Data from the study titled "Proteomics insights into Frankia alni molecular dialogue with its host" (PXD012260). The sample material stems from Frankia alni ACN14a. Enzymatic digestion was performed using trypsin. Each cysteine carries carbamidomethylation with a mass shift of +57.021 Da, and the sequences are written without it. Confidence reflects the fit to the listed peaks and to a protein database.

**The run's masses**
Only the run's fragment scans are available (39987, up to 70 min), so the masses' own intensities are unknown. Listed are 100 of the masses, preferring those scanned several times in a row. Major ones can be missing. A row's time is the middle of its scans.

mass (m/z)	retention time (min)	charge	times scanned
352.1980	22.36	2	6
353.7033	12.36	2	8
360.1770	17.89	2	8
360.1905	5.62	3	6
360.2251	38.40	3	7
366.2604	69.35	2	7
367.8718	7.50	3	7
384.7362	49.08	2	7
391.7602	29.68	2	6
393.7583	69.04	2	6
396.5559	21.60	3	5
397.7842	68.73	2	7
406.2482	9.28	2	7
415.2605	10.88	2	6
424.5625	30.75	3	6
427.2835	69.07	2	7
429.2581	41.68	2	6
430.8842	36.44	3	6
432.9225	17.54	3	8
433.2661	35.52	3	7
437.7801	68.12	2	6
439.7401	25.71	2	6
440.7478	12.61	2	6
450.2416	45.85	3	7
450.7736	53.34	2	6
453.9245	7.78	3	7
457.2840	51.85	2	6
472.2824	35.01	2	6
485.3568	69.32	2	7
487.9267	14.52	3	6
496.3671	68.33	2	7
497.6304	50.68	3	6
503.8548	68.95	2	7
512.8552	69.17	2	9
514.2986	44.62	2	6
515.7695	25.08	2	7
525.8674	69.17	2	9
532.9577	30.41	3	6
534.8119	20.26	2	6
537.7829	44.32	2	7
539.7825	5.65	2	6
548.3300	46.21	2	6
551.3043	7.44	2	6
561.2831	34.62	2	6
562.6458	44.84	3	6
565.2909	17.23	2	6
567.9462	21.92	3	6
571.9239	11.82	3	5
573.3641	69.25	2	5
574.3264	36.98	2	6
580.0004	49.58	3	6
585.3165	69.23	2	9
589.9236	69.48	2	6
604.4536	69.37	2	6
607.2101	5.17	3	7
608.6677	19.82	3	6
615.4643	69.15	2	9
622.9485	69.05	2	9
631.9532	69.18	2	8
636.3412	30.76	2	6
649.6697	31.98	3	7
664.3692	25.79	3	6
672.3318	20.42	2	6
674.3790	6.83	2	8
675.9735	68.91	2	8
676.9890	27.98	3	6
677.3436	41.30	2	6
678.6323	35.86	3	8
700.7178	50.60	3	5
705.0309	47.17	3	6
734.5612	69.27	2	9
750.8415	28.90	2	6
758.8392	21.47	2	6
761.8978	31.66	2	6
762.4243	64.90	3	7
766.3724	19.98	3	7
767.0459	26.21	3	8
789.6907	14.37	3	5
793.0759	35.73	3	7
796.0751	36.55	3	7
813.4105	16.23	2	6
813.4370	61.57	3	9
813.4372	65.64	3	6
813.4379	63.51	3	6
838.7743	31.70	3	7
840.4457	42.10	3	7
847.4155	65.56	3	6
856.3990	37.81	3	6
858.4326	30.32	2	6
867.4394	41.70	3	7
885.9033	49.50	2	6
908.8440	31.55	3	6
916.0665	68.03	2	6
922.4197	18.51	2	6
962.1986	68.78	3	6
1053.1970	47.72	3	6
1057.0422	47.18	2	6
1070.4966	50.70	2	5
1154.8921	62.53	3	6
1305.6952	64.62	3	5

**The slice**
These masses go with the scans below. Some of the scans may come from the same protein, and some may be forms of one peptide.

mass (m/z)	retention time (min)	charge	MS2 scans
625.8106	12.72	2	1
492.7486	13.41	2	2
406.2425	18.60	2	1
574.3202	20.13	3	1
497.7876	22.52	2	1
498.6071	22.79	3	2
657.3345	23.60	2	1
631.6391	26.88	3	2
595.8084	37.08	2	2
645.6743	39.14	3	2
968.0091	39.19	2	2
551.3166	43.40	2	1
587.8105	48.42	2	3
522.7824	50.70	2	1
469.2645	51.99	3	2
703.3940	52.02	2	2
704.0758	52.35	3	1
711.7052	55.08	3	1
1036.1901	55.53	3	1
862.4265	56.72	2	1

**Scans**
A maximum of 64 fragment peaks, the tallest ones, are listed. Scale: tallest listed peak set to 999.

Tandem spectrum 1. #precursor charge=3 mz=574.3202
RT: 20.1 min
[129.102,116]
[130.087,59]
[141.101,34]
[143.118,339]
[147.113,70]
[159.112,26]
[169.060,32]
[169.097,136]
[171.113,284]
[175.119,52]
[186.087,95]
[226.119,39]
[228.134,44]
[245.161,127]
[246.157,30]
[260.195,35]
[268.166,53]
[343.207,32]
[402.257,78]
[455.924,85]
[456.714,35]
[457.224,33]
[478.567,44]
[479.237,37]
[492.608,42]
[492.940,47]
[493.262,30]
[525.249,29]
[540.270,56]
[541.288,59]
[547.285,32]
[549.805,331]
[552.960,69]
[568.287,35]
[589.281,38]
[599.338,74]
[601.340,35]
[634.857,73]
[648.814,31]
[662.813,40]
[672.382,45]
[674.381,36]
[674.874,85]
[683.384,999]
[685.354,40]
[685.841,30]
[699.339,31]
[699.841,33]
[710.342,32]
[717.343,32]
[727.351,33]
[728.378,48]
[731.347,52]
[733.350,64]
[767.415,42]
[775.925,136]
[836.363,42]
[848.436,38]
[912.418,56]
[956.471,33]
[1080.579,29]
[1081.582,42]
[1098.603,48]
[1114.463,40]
Identified fragments: y1 = 175.12 | y2 = 246.16 | y3 = 402.26 | y9 = 1098.60 | y9 2+ = 549.81 | y10 2+ = 599.34 | y11 2+ = 634.86 | y12 2+ = 683.38 | y14 2+ = 775.93 | b2 = 171.11 | b3 = 228.13 | y9-NH3 = 1081.58 | y9-NH3 2+ = 541.29 | y12-H2O 2+ = 674.38 | y12-NH3 2+ = 674.87 | y14-NH3 2+ = 767.42 | a2 = 143.12 | int PA-CO = 141.10 | int PA = 169.10 | int GQ = 186.09 | int QP = 226.12 | int PAV = 268.17
Proposed sequence: GLGQPAVPQKEVDRAR
Probability: 99%
Protein: Putative citrate synthase 2 (FRAAL0109, Q0RUF1)

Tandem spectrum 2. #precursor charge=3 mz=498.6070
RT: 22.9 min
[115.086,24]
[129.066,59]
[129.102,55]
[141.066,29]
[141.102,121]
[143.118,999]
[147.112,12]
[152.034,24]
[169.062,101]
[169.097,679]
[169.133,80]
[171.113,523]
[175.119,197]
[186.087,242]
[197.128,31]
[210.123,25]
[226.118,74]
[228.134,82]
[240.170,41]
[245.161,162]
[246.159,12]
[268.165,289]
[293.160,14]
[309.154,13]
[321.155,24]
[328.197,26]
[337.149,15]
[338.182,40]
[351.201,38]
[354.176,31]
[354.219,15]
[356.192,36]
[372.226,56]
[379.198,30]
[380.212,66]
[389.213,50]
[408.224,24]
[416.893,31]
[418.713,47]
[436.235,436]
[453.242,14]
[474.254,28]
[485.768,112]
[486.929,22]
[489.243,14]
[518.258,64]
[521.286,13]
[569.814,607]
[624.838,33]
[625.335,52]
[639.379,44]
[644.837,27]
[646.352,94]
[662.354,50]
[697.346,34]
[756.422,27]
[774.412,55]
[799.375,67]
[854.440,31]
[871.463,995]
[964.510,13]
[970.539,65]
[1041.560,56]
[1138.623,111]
Compared with scan 1, the neutral mass is about 227.14 Da lighter. The peaks in common include that scan's b2, b3 and y1. Shifted by that mass, divided by the ion's charge: scan 1's y9 to 871.46 (y7 here), y9 2+ to 436.24 (y7 2+ here), y10 2+ to 485.77 (y8 2+ here), y11 2+ to 521.29 (y9 2+ here), y12 2+ to 569.81 (y10 2+ here).
Identified fragments: y1 = 175.12 | y3 = 389.21 | y4 = 518.26 | y5 = 646.35 | y6 = 774.41 | y7 = 871.46 | y7 2+ = 436.24 | y8 = 970.54 | y8 2+ = 485.77 | y9 = 1041.56 | y9 2+ = 521.29 | y10 = 1138.62 | y10 2+ = 569.81 | y12 2+ = 662.35 | b2 = 171.11 | b3 = 228.13 | b4 = 356.19 | b5 = 453.24 | y6-NH3 2+ = 379.20 | y7-NH3 = 854.44 | y11-H2O 2+ = 624.84 | y11-NH3 2+ = 625.34 | b3-H2O = 210.12 | b4-H2O = 338.18 | a2 = 143.12 | a4 = 328.20 | int PA-CO = 141.10 | int PA = 169.10 | int VP-CO = 169.13 | int GQ = 186.09 | int VP = 197.13 | int QP = 226.12 | int PAV = 268.17 | int GQPA = 354.18 | int PQKEVD = 697.35
Proposed sequence: GLGQPAVPQKEVDR
Probability: 99%
Protein: Putative citrate synthase 2 (FRAAL0109, Q0RUF1)

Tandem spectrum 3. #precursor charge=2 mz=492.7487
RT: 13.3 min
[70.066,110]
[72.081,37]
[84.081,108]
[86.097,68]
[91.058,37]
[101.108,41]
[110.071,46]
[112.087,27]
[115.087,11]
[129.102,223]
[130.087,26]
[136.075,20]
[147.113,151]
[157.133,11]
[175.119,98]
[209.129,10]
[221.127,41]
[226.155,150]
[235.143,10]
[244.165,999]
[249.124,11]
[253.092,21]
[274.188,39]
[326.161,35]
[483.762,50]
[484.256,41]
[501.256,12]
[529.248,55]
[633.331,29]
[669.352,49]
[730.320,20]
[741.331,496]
Identified fragments: y1 = 147.11 | y2 = 244.17 | b4 = 529.25 | b6 = 741.33 | y1-H2O = 129.10 | y1-NH3 = 130.09 | y2-H2O = 226.16 | b2-NH3 = 326.16 | a4 = 501.26 | immonium P = 70.07 | immonium K-NH3 = 84.08 | immonium K = 101.11 | immonium R-NH3 = 112.09
Proposed sequence: WRGEPDPK
Probability: 90%
Protein: Putative citrate synthase 2 (FRAAL0109, Q0RUF1)

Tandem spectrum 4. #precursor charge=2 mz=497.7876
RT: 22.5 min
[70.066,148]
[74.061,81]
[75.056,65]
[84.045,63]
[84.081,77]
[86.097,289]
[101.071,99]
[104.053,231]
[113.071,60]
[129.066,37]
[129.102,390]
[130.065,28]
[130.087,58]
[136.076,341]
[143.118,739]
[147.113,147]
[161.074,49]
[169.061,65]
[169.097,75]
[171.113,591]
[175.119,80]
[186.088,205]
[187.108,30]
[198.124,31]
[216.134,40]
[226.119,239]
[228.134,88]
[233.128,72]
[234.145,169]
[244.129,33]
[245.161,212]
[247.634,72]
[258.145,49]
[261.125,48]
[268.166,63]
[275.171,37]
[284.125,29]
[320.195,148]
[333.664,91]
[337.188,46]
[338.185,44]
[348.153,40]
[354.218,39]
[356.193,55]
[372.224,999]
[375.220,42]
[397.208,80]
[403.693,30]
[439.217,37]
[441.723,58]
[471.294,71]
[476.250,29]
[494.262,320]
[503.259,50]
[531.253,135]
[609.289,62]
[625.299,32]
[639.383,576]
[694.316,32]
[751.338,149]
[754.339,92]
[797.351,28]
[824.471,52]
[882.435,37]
Against scan 2, this peptide measures about 499.24 Da lighter. Recurring here: that scan's b2, b3 and b4. Moved by the same mass: scan 2's y5 to 147.11 (y1 here), y6 to 275.17 (y2 here), y7 to 372.22 (y3 here), y8 to 471.29 (y4 here), y10 to 639.38 (y6 here).
Identified fragments: y1 = 147.11 | y2 = 275.17 | y3 = 372.22 | y4 = 471.29 | y6 = 639.38 | y6 2+ = 320.20 | y8 = 824.47 | b2 = 171.11 | b3 = 228.13 | b4 = 356.19 | y1-H2O = 129.10 | y1-NH3 = 130.09 | y2-NH3 = 258.15 | b4-H2O = 338.19 | a2 = 143.12 | int PA = 169.10 | int GQ = 186.09 | int QP-CO = 198.12 | int QP = 226.12 | int PAV = 268.17 | immonium P = 70.07 | immonium Q-NH3 = 84.05 | immonium K-NH3 = 84.08 | immonium L/I = 86.10 | immonium Q = 101.07
Proposed sequence: GLGQPAVPQK
Probability: 99%
Protein: Putative citrate synthase 2 (FRAAL0109, Q0RUF1)
Likely also present: TSRGEYGMDPYSK, 3+, precursor 497.56. Ions: y2 = 234.15 | y3 = 397.21 | y4 = 494.26 | b5 = 531.25 | y5 = 609.29 | b6 = 694.32 | b7 = 751.34 | y7 = 797.35

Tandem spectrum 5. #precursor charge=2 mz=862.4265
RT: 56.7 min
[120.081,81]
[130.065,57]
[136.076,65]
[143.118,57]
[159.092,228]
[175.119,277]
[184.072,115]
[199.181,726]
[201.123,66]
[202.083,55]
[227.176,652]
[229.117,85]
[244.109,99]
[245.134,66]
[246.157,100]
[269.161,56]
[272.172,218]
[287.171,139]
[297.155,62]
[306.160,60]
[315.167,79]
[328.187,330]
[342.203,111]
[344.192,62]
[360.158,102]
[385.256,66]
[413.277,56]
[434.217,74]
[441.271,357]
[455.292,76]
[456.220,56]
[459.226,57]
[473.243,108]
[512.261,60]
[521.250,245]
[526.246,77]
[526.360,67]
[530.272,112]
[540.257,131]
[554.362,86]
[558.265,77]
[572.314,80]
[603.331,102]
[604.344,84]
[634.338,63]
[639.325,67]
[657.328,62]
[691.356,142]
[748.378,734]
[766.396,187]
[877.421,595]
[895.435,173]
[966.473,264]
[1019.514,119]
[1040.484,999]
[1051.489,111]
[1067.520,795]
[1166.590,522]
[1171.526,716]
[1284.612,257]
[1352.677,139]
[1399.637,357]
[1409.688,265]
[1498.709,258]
Identified fragments: y1 = 175.12 | y2 = 272.17 | y3 = 385.26 | y5 = 603.33 | y6 = 766.40 | y7 = 895.44 | y8 = 966.47 | y9 = 1067.52 | y10 = 1166.59 | y11 = 1352.68 | y12 = 1409.69 | b3 = 202.08 | b4 = 315.17 | b6 = 558.27 | y6-H2O = 748.38 | y7-H2O = 877.42 | b3-H2O = 184.07 | b4-H2O = 297.16 | b6-H2O = 540.26 | b7-H2O = 639.33 | a4 = 287.17 | a6 = 530.27 | int VT = 201.12 | int GW = 244.11 | int ML = 245.13 | immonium Y = 136.08 | immonium W = 159.09
Proposed sequence: GSGLGWVTAEYSMLPR
Probability: 99%
Protein: Ribonuclease PH (rph, Q0RQL5)
Likely also present: LIVDLMYEGGISQMR, 2+, precursor 862.94. Ions: b2 = 227.18 | y2 = 306.16 | y3 = 434.22 | b4 = 441.27 | y4 = 521.25 | y5 = 634.34 | y6 = 691.36 | y9 = 1040.48 | y10 = 1171.53 | y11 = 1284.61 | y12 = 1399.64 | y13 = 1498.71

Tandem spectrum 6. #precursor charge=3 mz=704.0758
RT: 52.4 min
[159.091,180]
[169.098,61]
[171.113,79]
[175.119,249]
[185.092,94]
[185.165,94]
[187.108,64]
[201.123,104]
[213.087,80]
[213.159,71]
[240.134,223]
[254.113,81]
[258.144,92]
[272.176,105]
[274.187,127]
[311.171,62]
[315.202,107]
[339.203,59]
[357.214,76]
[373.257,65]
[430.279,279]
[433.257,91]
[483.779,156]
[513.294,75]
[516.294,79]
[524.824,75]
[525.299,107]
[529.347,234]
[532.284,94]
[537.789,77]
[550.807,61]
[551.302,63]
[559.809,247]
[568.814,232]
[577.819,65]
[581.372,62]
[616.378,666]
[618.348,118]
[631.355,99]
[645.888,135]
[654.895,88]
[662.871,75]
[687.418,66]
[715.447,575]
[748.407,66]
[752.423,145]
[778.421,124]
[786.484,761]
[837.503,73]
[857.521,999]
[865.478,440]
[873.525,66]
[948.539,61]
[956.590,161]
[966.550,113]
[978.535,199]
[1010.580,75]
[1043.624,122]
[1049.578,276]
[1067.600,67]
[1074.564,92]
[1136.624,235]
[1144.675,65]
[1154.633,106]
Identified fragments: y1 = 175.12 | y2 = 274.19 | y3 = 373.26 | y4 = 430.28 | y5 = 529.35 | y6 = 616.38 | y7 = 715.45 | y8 = 786.48 | y9 = 857.52 | y10 = 956.59 | y11 = 1043.62 | y12 = 1144.68 | b4 = 513.29 | b7 = 752.42 | b8 2+ = 433.26 | b9 = 966.55 | b9 2+ = 483.78 | b10 = 1067.60 | b11 = 1154.63 | b11 2+ = 577.82 | b13 2+ = 662.87 | b9-H2O = 948.54 | b10-H2O 2+ = 525.30 | b11-H2O = 1136.62 | b11-H2O 2+ = 568.81 | b12-H2O 2+ = 618.35 | a2 = 272.18 | int PA = 169.10 | int LG = 171.11 | int SV = 187.11 | int PAA = 240.13 | immonium W = 159.09
Proposed sequence: WLGRPAAITTSVAAVSVGVVR
Probability: 99%
Protein: Ribonuclease PH (rph, Q0RQL5)
Likely also present: ASVVALSFVAQSAR, 2+, precursor 703.39. Ions: b3 = 258.14 | b4 = 357.21 | y5 = 532.28 | y6 = 631.36 | y7 = 778.42 | y9 = 978.54 | y10 = 1049.58

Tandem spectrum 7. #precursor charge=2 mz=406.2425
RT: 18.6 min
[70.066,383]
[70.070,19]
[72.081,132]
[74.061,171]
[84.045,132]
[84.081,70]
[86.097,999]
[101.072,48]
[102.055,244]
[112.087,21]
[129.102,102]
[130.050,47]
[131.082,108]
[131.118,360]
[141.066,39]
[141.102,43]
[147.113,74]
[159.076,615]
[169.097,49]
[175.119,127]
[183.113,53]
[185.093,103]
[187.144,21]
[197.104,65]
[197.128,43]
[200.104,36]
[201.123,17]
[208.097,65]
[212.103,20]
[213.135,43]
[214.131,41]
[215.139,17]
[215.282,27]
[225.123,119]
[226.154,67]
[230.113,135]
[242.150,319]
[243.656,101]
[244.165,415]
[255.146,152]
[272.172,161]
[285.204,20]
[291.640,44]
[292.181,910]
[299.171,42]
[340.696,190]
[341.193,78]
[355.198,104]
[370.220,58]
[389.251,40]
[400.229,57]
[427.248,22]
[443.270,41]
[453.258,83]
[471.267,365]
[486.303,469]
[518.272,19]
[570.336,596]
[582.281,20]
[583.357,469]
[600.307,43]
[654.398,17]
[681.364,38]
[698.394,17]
Identified fragments: y1 = 175.12 | y2 = 272.17 | y3 = 400.23 | y4 = 471.27 | y5 = 570.34 | y6 = 698.39 | b2 = 242.15 | y2-NH3 = 255.15 | y4-H2O = 453.26 | y6-NH3 = 681.36 | b2-NH3 = 225.12 | int QVA = 299.17 | immonium P = 70.07 | immonium V = 72.08 | immonium Q-NH3 = 84.05 | immonium L/I = 86.10 | immonium Q = 101.07 | immonium R-NH3 = 112.09
Proposed sequence: LQVAQPR
Probability: 99%
Protein: MOSC domain-containing protein (FRAAL3663, Q0RJK6)
Likely also present: TGAPPLTR, 2+, precursor 406.73. Ions: b2 = 159.08 | b3 = 230.11 | y3 = 389.25 | y4 = 486.30 | y5 = 583.36 | y6 = 654.40

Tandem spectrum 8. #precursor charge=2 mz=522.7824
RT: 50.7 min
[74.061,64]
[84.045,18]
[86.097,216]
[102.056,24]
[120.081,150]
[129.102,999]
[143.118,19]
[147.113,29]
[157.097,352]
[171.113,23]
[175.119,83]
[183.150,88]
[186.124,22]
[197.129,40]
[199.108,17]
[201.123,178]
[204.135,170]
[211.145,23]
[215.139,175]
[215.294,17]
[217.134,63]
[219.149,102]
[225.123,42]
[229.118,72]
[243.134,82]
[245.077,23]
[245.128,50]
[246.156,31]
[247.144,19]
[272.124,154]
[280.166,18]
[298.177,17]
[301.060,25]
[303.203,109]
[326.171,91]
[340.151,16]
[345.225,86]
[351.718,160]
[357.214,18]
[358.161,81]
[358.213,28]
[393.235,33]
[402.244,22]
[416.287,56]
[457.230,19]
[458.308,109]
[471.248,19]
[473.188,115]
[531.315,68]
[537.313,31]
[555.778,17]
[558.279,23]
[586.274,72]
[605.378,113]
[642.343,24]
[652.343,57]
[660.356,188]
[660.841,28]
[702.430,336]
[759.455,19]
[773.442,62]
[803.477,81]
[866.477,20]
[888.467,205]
Identified fragments: y1 = 147.11 | y2 = 204.14 | y3 = 303.20 | y4 = 416.29 | y5 = 531.32 | y6 = 660.36 | y7 = 773.44 | y8 = 888.47 | b2 = 157.10 | b3 = 272.12 | y2-H2O = 186.12 | y6-H2O = 642.34 | a2 = 129.10 | int DI-CO = 201.12 | int DI = 229.12 | int ED = 245.08 | int DIE-H2O = 340.15 | int DIE = 358.16 | int VDIE = 457.23 | int IEDL = 471.25 | int DIED = 473.19 | immonium E-H2O = 84.05 | immonium L/I = 86.10 | immonium E = 102.06
Proposed sequence: GVDIEDLVGK
Probability: 99%
Protein: Putative citrate synthase 2 (FRAAL0109, Q0RUF1)
Likely also present: ELTPFIVAR, 2+, precursor 523.31. Ions: y1 = 175.12 | b2 = 243.13 | y2 = 246.16 | y3 = 345.23 | y4 = 458.31 | y5 = 605.38 | y6 = 702.43 | y7 = 803.48

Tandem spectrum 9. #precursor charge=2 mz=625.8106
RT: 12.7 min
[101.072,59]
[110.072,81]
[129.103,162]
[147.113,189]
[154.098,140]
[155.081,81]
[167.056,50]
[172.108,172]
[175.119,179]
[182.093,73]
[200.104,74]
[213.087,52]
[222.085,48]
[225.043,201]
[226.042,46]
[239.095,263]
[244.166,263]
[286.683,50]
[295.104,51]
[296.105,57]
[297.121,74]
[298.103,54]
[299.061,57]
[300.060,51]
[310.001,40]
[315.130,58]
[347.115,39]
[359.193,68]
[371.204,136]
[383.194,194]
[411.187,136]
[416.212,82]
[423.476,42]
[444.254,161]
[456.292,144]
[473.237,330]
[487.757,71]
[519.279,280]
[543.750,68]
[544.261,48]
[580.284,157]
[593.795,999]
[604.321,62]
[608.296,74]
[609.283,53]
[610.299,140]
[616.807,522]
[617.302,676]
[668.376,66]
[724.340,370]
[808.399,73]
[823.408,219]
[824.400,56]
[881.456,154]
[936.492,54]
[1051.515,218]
Identified fragments: y1 = 147.11 | y3 = 359.19 | y4 = 416.21 | y5 = 473.24 | y6 = 610.30 | y7 = 724.34 | y8 = 823.41 | y9 = 936.49 | y10 = 1051.52 | b2 = 200.10 | b3 = 315.13 | y1-H2O = 129.10 | b2-H2O = 182.09 | b3-H2O = 297.12 | b3-NH3 = 298.10 | b4-NH3 = 411.19 | b11-H2O 2+ = 543.75 | a1 = 101.07 | a2 = 172.11 | prec-H2O 2+ = 616.81 | prec-NH3 2+ = 617.30 | int GP = 155.08 | int PD = 213.09 | immonium H = 110.07
Proposed sequence: QADLVNHGGPDK
Probability: 99%
Protein: MOSC domain-containing protein (FRAAL3663, Q0RJK6)

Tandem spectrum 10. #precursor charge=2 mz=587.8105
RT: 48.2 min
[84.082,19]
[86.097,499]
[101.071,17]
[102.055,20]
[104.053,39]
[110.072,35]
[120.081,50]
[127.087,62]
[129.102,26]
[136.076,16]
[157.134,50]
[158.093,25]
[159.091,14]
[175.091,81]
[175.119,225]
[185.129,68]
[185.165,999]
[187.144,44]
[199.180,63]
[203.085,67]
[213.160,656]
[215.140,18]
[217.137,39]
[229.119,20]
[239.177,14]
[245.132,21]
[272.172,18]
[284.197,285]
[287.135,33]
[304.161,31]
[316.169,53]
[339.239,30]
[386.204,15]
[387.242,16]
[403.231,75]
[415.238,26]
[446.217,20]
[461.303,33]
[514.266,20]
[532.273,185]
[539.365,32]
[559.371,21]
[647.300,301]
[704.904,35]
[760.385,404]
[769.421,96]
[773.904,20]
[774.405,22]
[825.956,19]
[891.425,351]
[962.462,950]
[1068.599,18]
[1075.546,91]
Identified fragments: y1 = 175.12 | y2 = 304.16 | y3 = 403.23 | y4 = 532.27 | y5 = 647.30 | y6 = 760.39 | y7 = 891.43 | y7 2+ = 446.22 | y8 = 962.46 | y9 = 1075.55 | b2 = 213.16 | b3 = 284.20 | b4 = 415.24 | y1-NH3 = 158.09 | y2-NH3 = 287.14 | y3-NH3 = 386.20 | y4-H2O = 514.27 | a2 = 185.17 | a4 = 387.24 | int LA-CO = 157.13 | int AM-CO = 175.09 | int LA = 185.13 | int AM = 203.09 | int ML-CO = 217.14 | int LD = 229.12 | int ML = 245.13 | int LAM = 316.17 | immonium L/I = 86.10 | immonium E = 102.06 | immonium M = 104.05
Proposed sequence: VLAMLDEVER
Probability: 99%
Protein: Putative citrate synthase 2 (FRAAL0109, Q0RUF1)

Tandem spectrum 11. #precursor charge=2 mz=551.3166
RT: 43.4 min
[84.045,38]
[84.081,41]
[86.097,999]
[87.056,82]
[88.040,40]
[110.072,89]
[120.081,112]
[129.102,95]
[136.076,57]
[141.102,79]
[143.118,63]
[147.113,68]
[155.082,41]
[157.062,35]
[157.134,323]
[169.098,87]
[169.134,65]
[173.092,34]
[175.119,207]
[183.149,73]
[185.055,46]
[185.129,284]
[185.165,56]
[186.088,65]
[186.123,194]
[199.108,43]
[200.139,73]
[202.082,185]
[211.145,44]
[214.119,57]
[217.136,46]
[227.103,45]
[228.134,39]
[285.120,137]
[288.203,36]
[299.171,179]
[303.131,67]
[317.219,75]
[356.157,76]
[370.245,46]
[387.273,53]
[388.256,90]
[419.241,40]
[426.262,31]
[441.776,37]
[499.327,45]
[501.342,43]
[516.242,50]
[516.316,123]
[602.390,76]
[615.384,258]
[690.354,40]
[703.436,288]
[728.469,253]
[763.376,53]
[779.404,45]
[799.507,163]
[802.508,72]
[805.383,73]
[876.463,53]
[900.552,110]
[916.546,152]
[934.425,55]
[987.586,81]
Identified fragments: y1 = 175.12 | y2 = 288.20 | y3 = 387.27 | y4 = 516.32 | y5 = 615.38 | y6 = 728.47 | y7 = 799.51 | y8 = 900.55 | b2 = 202.08 | b3 = 303.13 | y3-NH3 = 370.25 | y8-H2O 2+ = 441.78 | b2-NH3 = 185.06 | b3-H2O = 285.12 | b4-H2O = 356.16 | int TA-H2O = 155.08 | int TA = 173.09 | immonium E-H2O = 84.05 | immonium L/I = 86.10 | immonium N = 87.06
Proposed sequence: SNTALVEVLR
Probability: 99%
Protein: Gamma-glutamyl phosphate reductase (proA, Q0RPF2)
Likely also present: IANVTTLAGLK, 2+, precursor 550.84. Ions: y1 = 147.11 | b2 = 185.13 | b3 = 299.17 | y3 = 317.22 | y4 = 388.26 | y5 = 501.34 | y6 = 602.39 | y7 = 703.44 | y8 = 802.51 | y9 = 916.55 | y10 = 987.59

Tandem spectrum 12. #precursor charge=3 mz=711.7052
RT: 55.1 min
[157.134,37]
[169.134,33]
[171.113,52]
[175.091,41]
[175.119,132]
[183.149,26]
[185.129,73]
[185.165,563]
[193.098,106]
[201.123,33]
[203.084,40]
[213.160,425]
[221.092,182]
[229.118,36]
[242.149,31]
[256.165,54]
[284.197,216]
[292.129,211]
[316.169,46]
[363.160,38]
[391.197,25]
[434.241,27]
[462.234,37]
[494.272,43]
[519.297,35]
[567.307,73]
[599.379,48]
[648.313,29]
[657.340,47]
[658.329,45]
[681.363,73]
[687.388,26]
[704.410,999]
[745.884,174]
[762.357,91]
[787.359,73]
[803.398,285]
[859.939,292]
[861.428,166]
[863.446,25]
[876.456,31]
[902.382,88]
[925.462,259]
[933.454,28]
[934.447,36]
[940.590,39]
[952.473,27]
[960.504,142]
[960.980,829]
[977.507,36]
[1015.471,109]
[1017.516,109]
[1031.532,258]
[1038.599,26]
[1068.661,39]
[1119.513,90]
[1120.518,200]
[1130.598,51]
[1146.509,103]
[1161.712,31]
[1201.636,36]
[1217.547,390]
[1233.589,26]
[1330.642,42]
Compared with scan 10, this peptide measures about 958.49 Da heavier. The peaks in common include scan 10's b2, b3 and y1. Shifted by that mass, divided by the ion's charge: that scan's y7 2+ to 925.46 (y16 2+ here).
Identified fragments: y1 = 175.12 | y4 = 494.27 | y6 = 704.41 | y8 = 876.46 | y9 = 977.51 | y10 2+ = 567.31 | y12 2+ = 681.36 | y13 2+ = 745.88 | y14 2+ = 803.40 | y15 2+ = 859.94 | y16 2+ = 925.46 | y17 2+ = 960.98 | y18 2+ = 1017.52 | b2 = 213.16 | b3 = 284.20 | y6-NH3 = 687.39 | y17-NH3 2+ = 952.47 | a2 = 185.17 | int LA-CO = 157.13 | int LG = 171.11 | int AM-CO = 175.09 | int LA = 185.13 | int GY-CO = 193.10 | int LD-CO = 201.12 | int AM = 203.08 | int GY = 221.09 | int LD = 229.12 | int LAM = 316.17
Proposed sequence: VLAMLDEVERTGDPLGYVR
Probability: 99%
Protein: Putative citrate synthase 2 (FRAAL0109, Q0RUF1)

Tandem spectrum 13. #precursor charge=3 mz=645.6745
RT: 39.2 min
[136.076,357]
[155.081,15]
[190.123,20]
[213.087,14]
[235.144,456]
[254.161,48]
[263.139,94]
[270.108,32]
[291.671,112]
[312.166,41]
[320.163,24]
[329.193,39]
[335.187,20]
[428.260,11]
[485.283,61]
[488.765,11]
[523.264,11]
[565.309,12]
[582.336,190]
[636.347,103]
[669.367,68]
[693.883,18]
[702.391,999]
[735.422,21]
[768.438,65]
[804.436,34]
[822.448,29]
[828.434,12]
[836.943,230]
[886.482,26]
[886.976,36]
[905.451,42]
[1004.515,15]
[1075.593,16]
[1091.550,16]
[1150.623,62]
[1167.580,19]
Identified fragments: y3 = 329.19 | y4 = 428.26 | y5 = 485.28 | y6 = 582.34 | y6 2+ = 291.67 | y7 = 669.37 | y7 2+ = 335.19 | y8 = 768.44 | y12 = 1150.62 | y14 2+ = 702.39 | y17 2+ = 836.94 | y18 2+ = 886.48 | b2 = 263.14 | b3 = 320.16 | b11 = 1167.58 | y3-NH3 = 312.17 | y6-NH3 = 565.31 | y14-NH3 2+ = 693.88 | y17-NH3 2+ = 828.43 | a2 = 235.14 | int GP = 155.08 | int PD = 213.09 | int PR = 254.16 | int GPD = 270.11 | int PRPLGD = 636.35 | immonium Y = 136.08 | y18 2+ isotope = 886.98
Proposed sequence: YVGPDPRPLGDVSPGVPRG
Probability: 99%
Protein: Putative citrate synthase 2 (FRAAL0109, Q0RUF1)

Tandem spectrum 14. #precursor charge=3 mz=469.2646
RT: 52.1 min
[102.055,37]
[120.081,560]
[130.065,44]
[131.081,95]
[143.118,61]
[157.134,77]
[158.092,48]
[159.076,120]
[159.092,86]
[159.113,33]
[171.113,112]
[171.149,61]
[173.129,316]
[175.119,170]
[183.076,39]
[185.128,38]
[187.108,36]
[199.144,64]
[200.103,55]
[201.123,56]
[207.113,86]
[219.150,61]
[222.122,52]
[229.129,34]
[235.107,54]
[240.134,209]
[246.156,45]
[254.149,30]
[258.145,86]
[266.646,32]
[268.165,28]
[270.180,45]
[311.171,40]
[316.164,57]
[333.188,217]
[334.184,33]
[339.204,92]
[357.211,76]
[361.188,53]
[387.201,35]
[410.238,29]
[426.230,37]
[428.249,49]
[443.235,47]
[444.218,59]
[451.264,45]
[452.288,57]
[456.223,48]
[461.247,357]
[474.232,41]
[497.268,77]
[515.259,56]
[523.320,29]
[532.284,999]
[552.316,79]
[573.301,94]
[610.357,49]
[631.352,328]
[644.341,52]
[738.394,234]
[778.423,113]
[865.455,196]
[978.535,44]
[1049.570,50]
Identified fragments: y1 = 175.12 | y2 = 246.16 | y3 = 333.19 | y4 = 461.25 | y5 = 532.28 | y5 2+ = 266.65 | y6 = 631.35 | y7 = 778.42 | y8 = 865.46 | y9 = 978.54 | y10 = 1049.57 | b2 = 159.08 | b3 = 258.15 | b4 = 357.21 | b5 = 428.25 | y1-NH3 = 158.09 | y2-NH3 = 229.13 | y3-NH3 = 316.16 | y4-H2O = 443.24 | y4-NH3 = 444.22 | y4-H2O 2+ = 222.12 | y5-NH3 = 515.26 | b3-H2O = 240.13 | b4-H2O = 339.20 | b5-H2O = 410.24 | b6-H2O = 523.32 | b7-H2O = 610.36 | a2 = 131.08 | int VA-CO = 143.12 | int AL-CO = 157.13 | int SV-CO = 159.11 | int VA = 171.11 | int VV-CO = 171.15 | int AL = 185.13 | int SV = 187.11 | int VV = 199.14 | int AQ = 200.10 | int SF-CO = 207.11 | int SF = 235.11 | int VVA = 270.18 | immonium F = 120.08
Proposed sequence: ASVVALSFVAQSAR
Probability: 99%
Protein: Putative citrate synthase 2 (FRAAL0109, Q0RUF1)
Likely also present: SIWTYLR, 2+, precursor 469.76. Ions: b2 = 201.12 | b3 = 387.20 | y3 = 451.26 | y4 = 552.32 | y5 = 738.39

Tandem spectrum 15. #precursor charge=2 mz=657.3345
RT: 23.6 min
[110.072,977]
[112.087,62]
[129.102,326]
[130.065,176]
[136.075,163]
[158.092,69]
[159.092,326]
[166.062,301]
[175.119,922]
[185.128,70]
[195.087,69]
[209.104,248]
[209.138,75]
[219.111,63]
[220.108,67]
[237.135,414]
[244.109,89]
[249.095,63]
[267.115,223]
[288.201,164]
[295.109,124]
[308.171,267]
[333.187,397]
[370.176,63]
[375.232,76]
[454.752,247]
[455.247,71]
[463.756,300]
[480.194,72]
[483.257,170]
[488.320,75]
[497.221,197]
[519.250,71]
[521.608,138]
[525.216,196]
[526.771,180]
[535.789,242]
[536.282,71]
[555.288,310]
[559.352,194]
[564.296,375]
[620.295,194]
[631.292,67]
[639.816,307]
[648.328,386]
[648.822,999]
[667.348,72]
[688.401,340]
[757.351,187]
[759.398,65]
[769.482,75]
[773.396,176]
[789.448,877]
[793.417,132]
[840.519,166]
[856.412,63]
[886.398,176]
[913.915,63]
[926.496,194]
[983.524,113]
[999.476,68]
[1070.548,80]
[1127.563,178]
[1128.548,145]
Identified fragments: y1 = 175.12 | y3 = 375.23 | y4 = 488.32 | y5 = 559.35 | y6 = 688.40 | y7 = 789.45 | y8 = 926.50 | y8 2+ = 463.76 | y9 = 983.52 | y10 = 1070.55 | y10 2+ = 535.79 | y11 = 1127.56 | y11 2+ = 564.30 | b2 = 244.11 | b5 = 525.22 | y1-NH3 = 158.09 | y8-H2O 2+ = 454.75 | y8-NH3 2+ = 455.25 | y9-H2O 2+ = 483.26 | y10-H2O 2+ = 526.77 | y11-H2O 2+ = 555.29 | prec-H2O 2+ = 648.33 | prec-NH3 2+ = 648.82 | int AI = 185.13 | int GH = 195.09 | immonium H = 110.07 | immonium R-NH3 = 112.09 | immonium W = 159.09
Proposed sequence: WGSGHTEAIVTR
Probability: 99%
Protein: Gamma-glutamyl phosphate reductase (proA, Q0RPF2)
Likely also present: VHAHGEVLELEHTADGTR, 3+, precursor 657.66. Ions: b2 = 237.14 | b3 = 308.17 | y3 = 333.19 | y5 = 519.25 | y6 = 620.30 | b6 = 631.29 | y8 = 886.40

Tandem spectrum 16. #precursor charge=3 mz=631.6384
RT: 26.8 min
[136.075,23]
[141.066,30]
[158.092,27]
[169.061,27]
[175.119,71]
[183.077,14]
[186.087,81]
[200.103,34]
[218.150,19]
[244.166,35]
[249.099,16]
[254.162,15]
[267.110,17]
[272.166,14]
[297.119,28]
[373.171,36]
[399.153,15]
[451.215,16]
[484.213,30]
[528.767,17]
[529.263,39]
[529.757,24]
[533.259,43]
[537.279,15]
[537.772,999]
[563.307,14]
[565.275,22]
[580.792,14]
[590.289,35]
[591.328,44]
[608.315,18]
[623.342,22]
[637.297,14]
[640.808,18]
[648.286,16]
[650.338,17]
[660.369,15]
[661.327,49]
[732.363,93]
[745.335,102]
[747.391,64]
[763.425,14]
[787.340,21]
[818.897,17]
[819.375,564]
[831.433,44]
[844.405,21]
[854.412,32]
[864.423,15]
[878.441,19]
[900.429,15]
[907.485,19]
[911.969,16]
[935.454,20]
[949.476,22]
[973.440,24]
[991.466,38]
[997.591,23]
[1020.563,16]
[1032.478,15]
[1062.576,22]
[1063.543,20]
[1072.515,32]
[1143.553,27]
Identified fragments: y2 = 218.15 | y5 = 533.26 | y6 = 648.29 | y7 = 745.34 | y7 2+ = 373.17 | y8 = 844.41 | y9 = 973.44 | y10 = 1072.52 | y11 = 1143.55 | y12 2+ = 640.81 | y16 2+ = 818.90 | y17 2+ = 854.41 | b2 = 186.09 | b2-NH3 = 169.06 | b4-NH3 = 297.12 | b11-NH3 = 1032.48 | a2 = 158.09
Proposed sequence: ANAGVEAHAVEVPDGEEAK
Probability: 99%
Protein: 3-dehydroquinate synthase (aroB, Q0RF72)
Likely also present: TGLCVAAGGATER, 2+, precursor 631.81. Ions: y1 = 175.12 | y6 = 590.29 | y7 = 661.33 | y8 = 732.36 | y9 = 831.43 | y10 = 991.47

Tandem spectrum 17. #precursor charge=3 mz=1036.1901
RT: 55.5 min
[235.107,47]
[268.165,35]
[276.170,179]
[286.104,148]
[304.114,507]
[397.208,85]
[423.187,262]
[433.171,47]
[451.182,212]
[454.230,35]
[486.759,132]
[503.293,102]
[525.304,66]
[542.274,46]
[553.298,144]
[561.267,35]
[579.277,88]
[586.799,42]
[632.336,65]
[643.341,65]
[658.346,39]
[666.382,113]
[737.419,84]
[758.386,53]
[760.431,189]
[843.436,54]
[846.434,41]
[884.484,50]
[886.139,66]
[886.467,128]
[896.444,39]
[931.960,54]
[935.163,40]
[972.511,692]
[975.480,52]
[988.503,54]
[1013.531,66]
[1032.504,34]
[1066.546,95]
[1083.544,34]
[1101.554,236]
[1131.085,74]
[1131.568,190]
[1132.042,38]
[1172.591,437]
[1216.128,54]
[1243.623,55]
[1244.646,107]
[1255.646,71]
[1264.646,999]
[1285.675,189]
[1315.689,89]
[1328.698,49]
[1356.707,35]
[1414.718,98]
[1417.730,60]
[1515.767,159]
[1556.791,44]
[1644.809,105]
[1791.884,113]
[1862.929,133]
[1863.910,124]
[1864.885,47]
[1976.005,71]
Identified fragments: y5 = 503.29 | y6 = 632.34 | y7 = 760.43 | y9 = 972.51 | y9 2+ = 486.76 | y10 = 1101.55 | y11 = 1172.59 | y11 2+ = 586.80 | y12 = 1285.68 | y12 2+ = 643.34 | y13 = 1414.72 | y14 = 1515.77 | y14 2+ = 758.39 | y15 = 1644.81 | y16 = 1791.88 | y16 2+ = 896.44 | y17 = 1862.93 | y17 2+ = 931.96 | y18 = 1976.01 | y18 2+ = 988.50 | y20 2+ = 1066.55 | y23 2+ = 1216.13 | y24 2+ = 1264.65 | y25 2+ = 1328.70 | b3 = 304.11 | b4 = 451.18 | b5 = 579.28 | b8 = 846.43 | b9 = 975.48 | b10 = 1032.50 | b11 = 1131.57 | b12 = 1244.65 | b13 = 1315.69 | b13 2+ = 658.35 | y10-H2O = 1083.54 | y10-H2O 2+ = 542.27 | y24-H2O 2+ = 1255.65 | b3-H2O = 286.10 | b4-H2O = 433.17 | b5-H2O = 561.27 | a4 = 423.19 | int PGL = 268.17 | int FK = 276.17 | int PGLE = 397.21 | int PGLEG = 454.23 | int PGLEGV = 553.30
Proposed sequence: TSDFKPGLEGVIAFETEIAEPDKEGSALR
Probability: 99%
Protein: Putative citrate synthase 2 (FRAAL0109, Q0RUF1)

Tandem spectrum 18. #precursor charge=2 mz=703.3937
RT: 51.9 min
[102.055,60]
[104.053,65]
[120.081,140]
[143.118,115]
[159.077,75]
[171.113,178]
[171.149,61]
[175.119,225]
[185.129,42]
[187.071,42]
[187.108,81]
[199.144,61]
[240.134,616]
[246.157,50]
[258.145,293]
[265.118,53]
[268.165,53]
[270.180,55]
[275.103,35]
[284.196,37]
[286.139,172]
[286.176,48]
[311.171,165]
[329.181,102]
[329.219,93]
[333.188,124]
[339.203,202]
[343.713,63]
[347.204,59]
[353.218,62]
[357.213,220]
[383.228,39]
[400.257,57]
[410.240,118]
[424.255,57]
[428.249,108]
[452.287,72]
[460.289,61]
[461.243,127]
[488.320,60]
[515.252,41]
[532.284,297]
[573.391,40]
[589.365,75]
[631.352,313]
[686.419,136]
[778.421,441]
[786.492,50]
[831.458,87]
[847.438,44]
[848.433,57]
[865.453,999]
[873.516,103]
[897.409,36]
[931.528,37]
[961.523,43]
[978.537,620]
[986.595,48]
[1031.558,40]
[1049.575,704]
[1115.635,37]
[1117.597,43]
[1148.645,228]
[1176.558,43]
Same neutral mass as scan 14, in a different charge state and at about the same time. The peaks in common include that scan's y3, y4, y5, y6, y7, y8, y9 and y10.
Identified fragments: y1 = 175.12 | y2 = 246.16 | y3 = 333.19 | y4 = 461.24 | y5 = 532.28 | y6 = 631.35 | y7 = 778.42 | y8 = 865.45 | y9 = 978.54 | y10 = 1049.58 | y11 = 1148.65 | b2 = 159.08 | b3 = 258.15 | b4 = 357.21 | b5 = 428.25 | y5-NH3 = 515.25 | y8-H2O = 847.44 | y8-NH3 = 848.43 | y10-H2O = 1031.56 | b3-H2O = 240.13 | b4-H2O = 339.20 | b5-H2O = 410.24 | a4 = 329.22 | a5 = 400.26 | int VA-CO = 143.12 | int VA = 171.11 | int VV-CO = 171.15 | int AL = 185.13 | int SV = 187.11 | int VV = 199.14 | int SVV-H2O = 268.17 | int VVA = 270.18 | int VAL = 284.20 | int SVV = 286.18 | immonium F = 120.08
Proposed sequence: ASVVALSFVAQSAR
Probability: 99%
Protein: Putative citrate synthase 2 (FRAAL0109, Q0RUF1)

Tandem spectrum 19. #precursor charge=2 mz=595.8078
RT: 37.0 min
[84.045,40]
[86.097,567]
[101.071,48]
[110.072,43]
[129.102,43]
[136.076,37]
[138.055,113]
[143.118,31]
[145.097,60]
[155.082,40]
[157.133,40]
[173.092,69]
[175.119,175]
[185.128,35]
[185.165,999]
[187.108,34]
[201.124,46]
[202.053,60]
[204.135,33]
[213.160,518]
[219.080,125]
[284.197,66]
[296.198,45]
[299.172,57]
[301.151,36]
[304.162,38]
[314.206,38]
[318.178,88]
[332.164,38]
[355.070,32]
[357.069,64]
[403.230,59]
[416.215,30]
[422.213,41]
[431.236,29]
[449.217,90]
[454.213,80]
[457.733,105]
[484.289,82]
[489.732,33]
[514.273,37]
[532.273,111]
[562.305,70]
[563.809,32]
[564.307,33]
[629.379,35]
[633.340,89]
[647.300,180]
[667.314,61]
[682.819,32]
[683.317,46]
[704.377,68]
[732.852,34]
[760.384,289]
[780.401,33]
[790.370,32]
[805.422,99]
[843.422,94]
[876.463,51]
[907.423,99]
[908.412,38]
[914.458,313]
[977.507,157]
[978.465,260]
Compared with scan 10, the neutral mass is about 15.99 Da heavier. Shared peaks include that scan's b2, b3, y1, y2, y3, y4, y5 and y6. Shifted by that mass, divided by the ion's charge: that scan's b4 to 431.24, y7 to 907.42, y7 2+ to 454.21, y8 to 978.47.
Identified fragments: y1 = 175.12 | y2 = 304.16 | y3 = 403.23 | y4 = 532.27 | y5 = 647.30 | y6 = 760.38 | y7 = 907.42 | y7 2+ = 454.21 | y8 = 978.47 | y8 2+ = 489.73 | b2 = 213.16 | b3 = 284.20 | b4 = 431.24 | y7-CH4SO = 843.42 | y7-CH4SO 2+ = 422.21 | y8-CH4SO = 914.46 | y8-CH4SO 2+ = 457.73 | a2 = 185.17 | prec-CH4SO 2+ = 563.81 | int LA-CO = 157.13 | int LA = 185.13 | int AM(ox) = 219.08 | int LAM(ox) = 332.16 | immonium E-H2O = 84.05 | immonium L/I = 86.10 | prec-CH4SO 2+ isotope = 564.31
Proposed sequence: VLAM(ox)LDEVER
Probability: 99%
Protein: Putative citrate synthase 2 (FRAAL0109, Q0RUF1)

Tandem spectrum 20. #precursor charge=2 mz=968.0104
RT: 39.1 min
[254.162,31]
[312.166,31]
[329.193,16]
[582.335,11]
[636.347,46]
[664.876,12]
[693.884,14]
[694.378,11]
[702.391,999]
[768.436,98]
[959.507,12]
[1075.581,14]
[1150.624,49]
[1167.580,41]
The same neutral mass as scan 13, at another charge and at about the same time. Recurring here: that scan's b11, y3, y6, y8, y12 and y14 2+.
Identified fragments: y3 = 329.19 | y6 = 582.34 | y8 = 768.44 | y12 = 1150.62 | y14 2+ = 702.39 | b11 = 1167.58 | y3-NH3 = 312.17 | y14-NH3 2+ = 693.88 | int PR = 254.16 | int PRPLGD = 636.35
Proposed sequence: YVGPDPRPLGDVSPGVPRG
Probability: 90%
Protein: Putative citrate synthase 2 (FRAAL0109, Q0RUF1)

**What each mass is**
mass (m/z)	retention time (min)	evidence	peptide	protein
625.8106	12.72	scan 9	QADLVNHGGPDK	MOSC domain-containing protein (Q0RJK6)
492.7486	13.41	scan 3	WRGEPDPK	Putative citrate synthase 2 (Q0RUF1)
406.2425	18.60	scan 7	LQVAQPR	MOSC domain-containing protein (Q0RJK6)
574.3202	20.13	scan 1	GLGQPAVPQKEVDRAR	Putative citrate synthase 2 (Q0RUF1)
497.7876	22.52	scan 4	GLGQPAVPQK	Putative citrate synthase 2 (Q0RUF1)
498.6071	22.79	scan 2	GLGQPAVPQKEVDR	Putative citrate synthase 2 (Q0RUF1)
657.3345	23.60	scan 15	WGSGHTEAIVTR	proA
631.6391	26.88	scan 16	ANAGVEAHAVEVPDGEEAK	aroB
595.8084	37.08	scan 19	VLAM(ox)LDEVER	Putative citrate synthase 2 (Q0RUF1)
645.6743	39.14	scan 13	YVGPDPRPLGDVSPGVPRG	Putative citrate synthase 2 (Q0RUF1)
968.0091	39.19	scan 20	YVGPDPRPLGDVSPGVPRG	Putative citrate synthase 2 (Q0RUF1)
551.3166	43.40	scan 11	SNTALVEVLR	proA
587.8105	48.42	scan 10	VLAMLDEVER	Putative citrate synthase 2 (Q0RUF1)
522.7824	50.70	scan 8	GVDIEDLVGK	Putative citrate synthase 2 (Q0RUF1)
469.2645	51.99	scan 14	ASVVALSFVAQSAR	Putative citrate synthase 2 (Q0RUF1)
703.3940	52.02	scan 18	ASVVALSFVAQSAR	Putative citrate synthase 2 (Q0RUF1)
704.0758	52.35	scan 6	WLGRPAAITTSVAAVSVGVVR	rph
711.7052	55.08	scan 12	VLAMLDEVERTGDPLGYVR	Putative citrate synthase 2 (Q0RUF1)
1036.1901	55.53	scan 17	TSDFKPGLEGVIAFETEIAEPDKEGSALR	Putative citrate synthase 2 (Q0RUF1)
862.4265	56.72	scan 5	GSGLGWVTAEYSMLPR	rph

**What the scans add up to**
- Scans 1, 2, 3, 4, 8, 10, 12, 13, 14, 17, 18, 19 and 20: 10 peptides of Putative citrate synthase 2 (FRAAL0109, Q0RUF1). These scans cover residues 5-33, 36-45, 114-143, 153-160, 217-235 and 351-369 of its 369 residues.
- Scans 5 and 6: 2 peptides of Ribonuclease PH (rph, Q0RQL5). These scans cover residues 11-26 and 101-121 of its 204 residues.
- Scans 7 and 9: 2 peptides of MOSC domain-containing protein (FRAAL3663, Q0RJK6). These scans cover residues 25-36 and 89-95 of its 194 residues.
- Scans 11 and 15: 2 peptides of Gamma-glutamyl phosphate reductase (proA, Q0RPF2). These scans cover residues 145-154 and 326-337 of its 407 residues.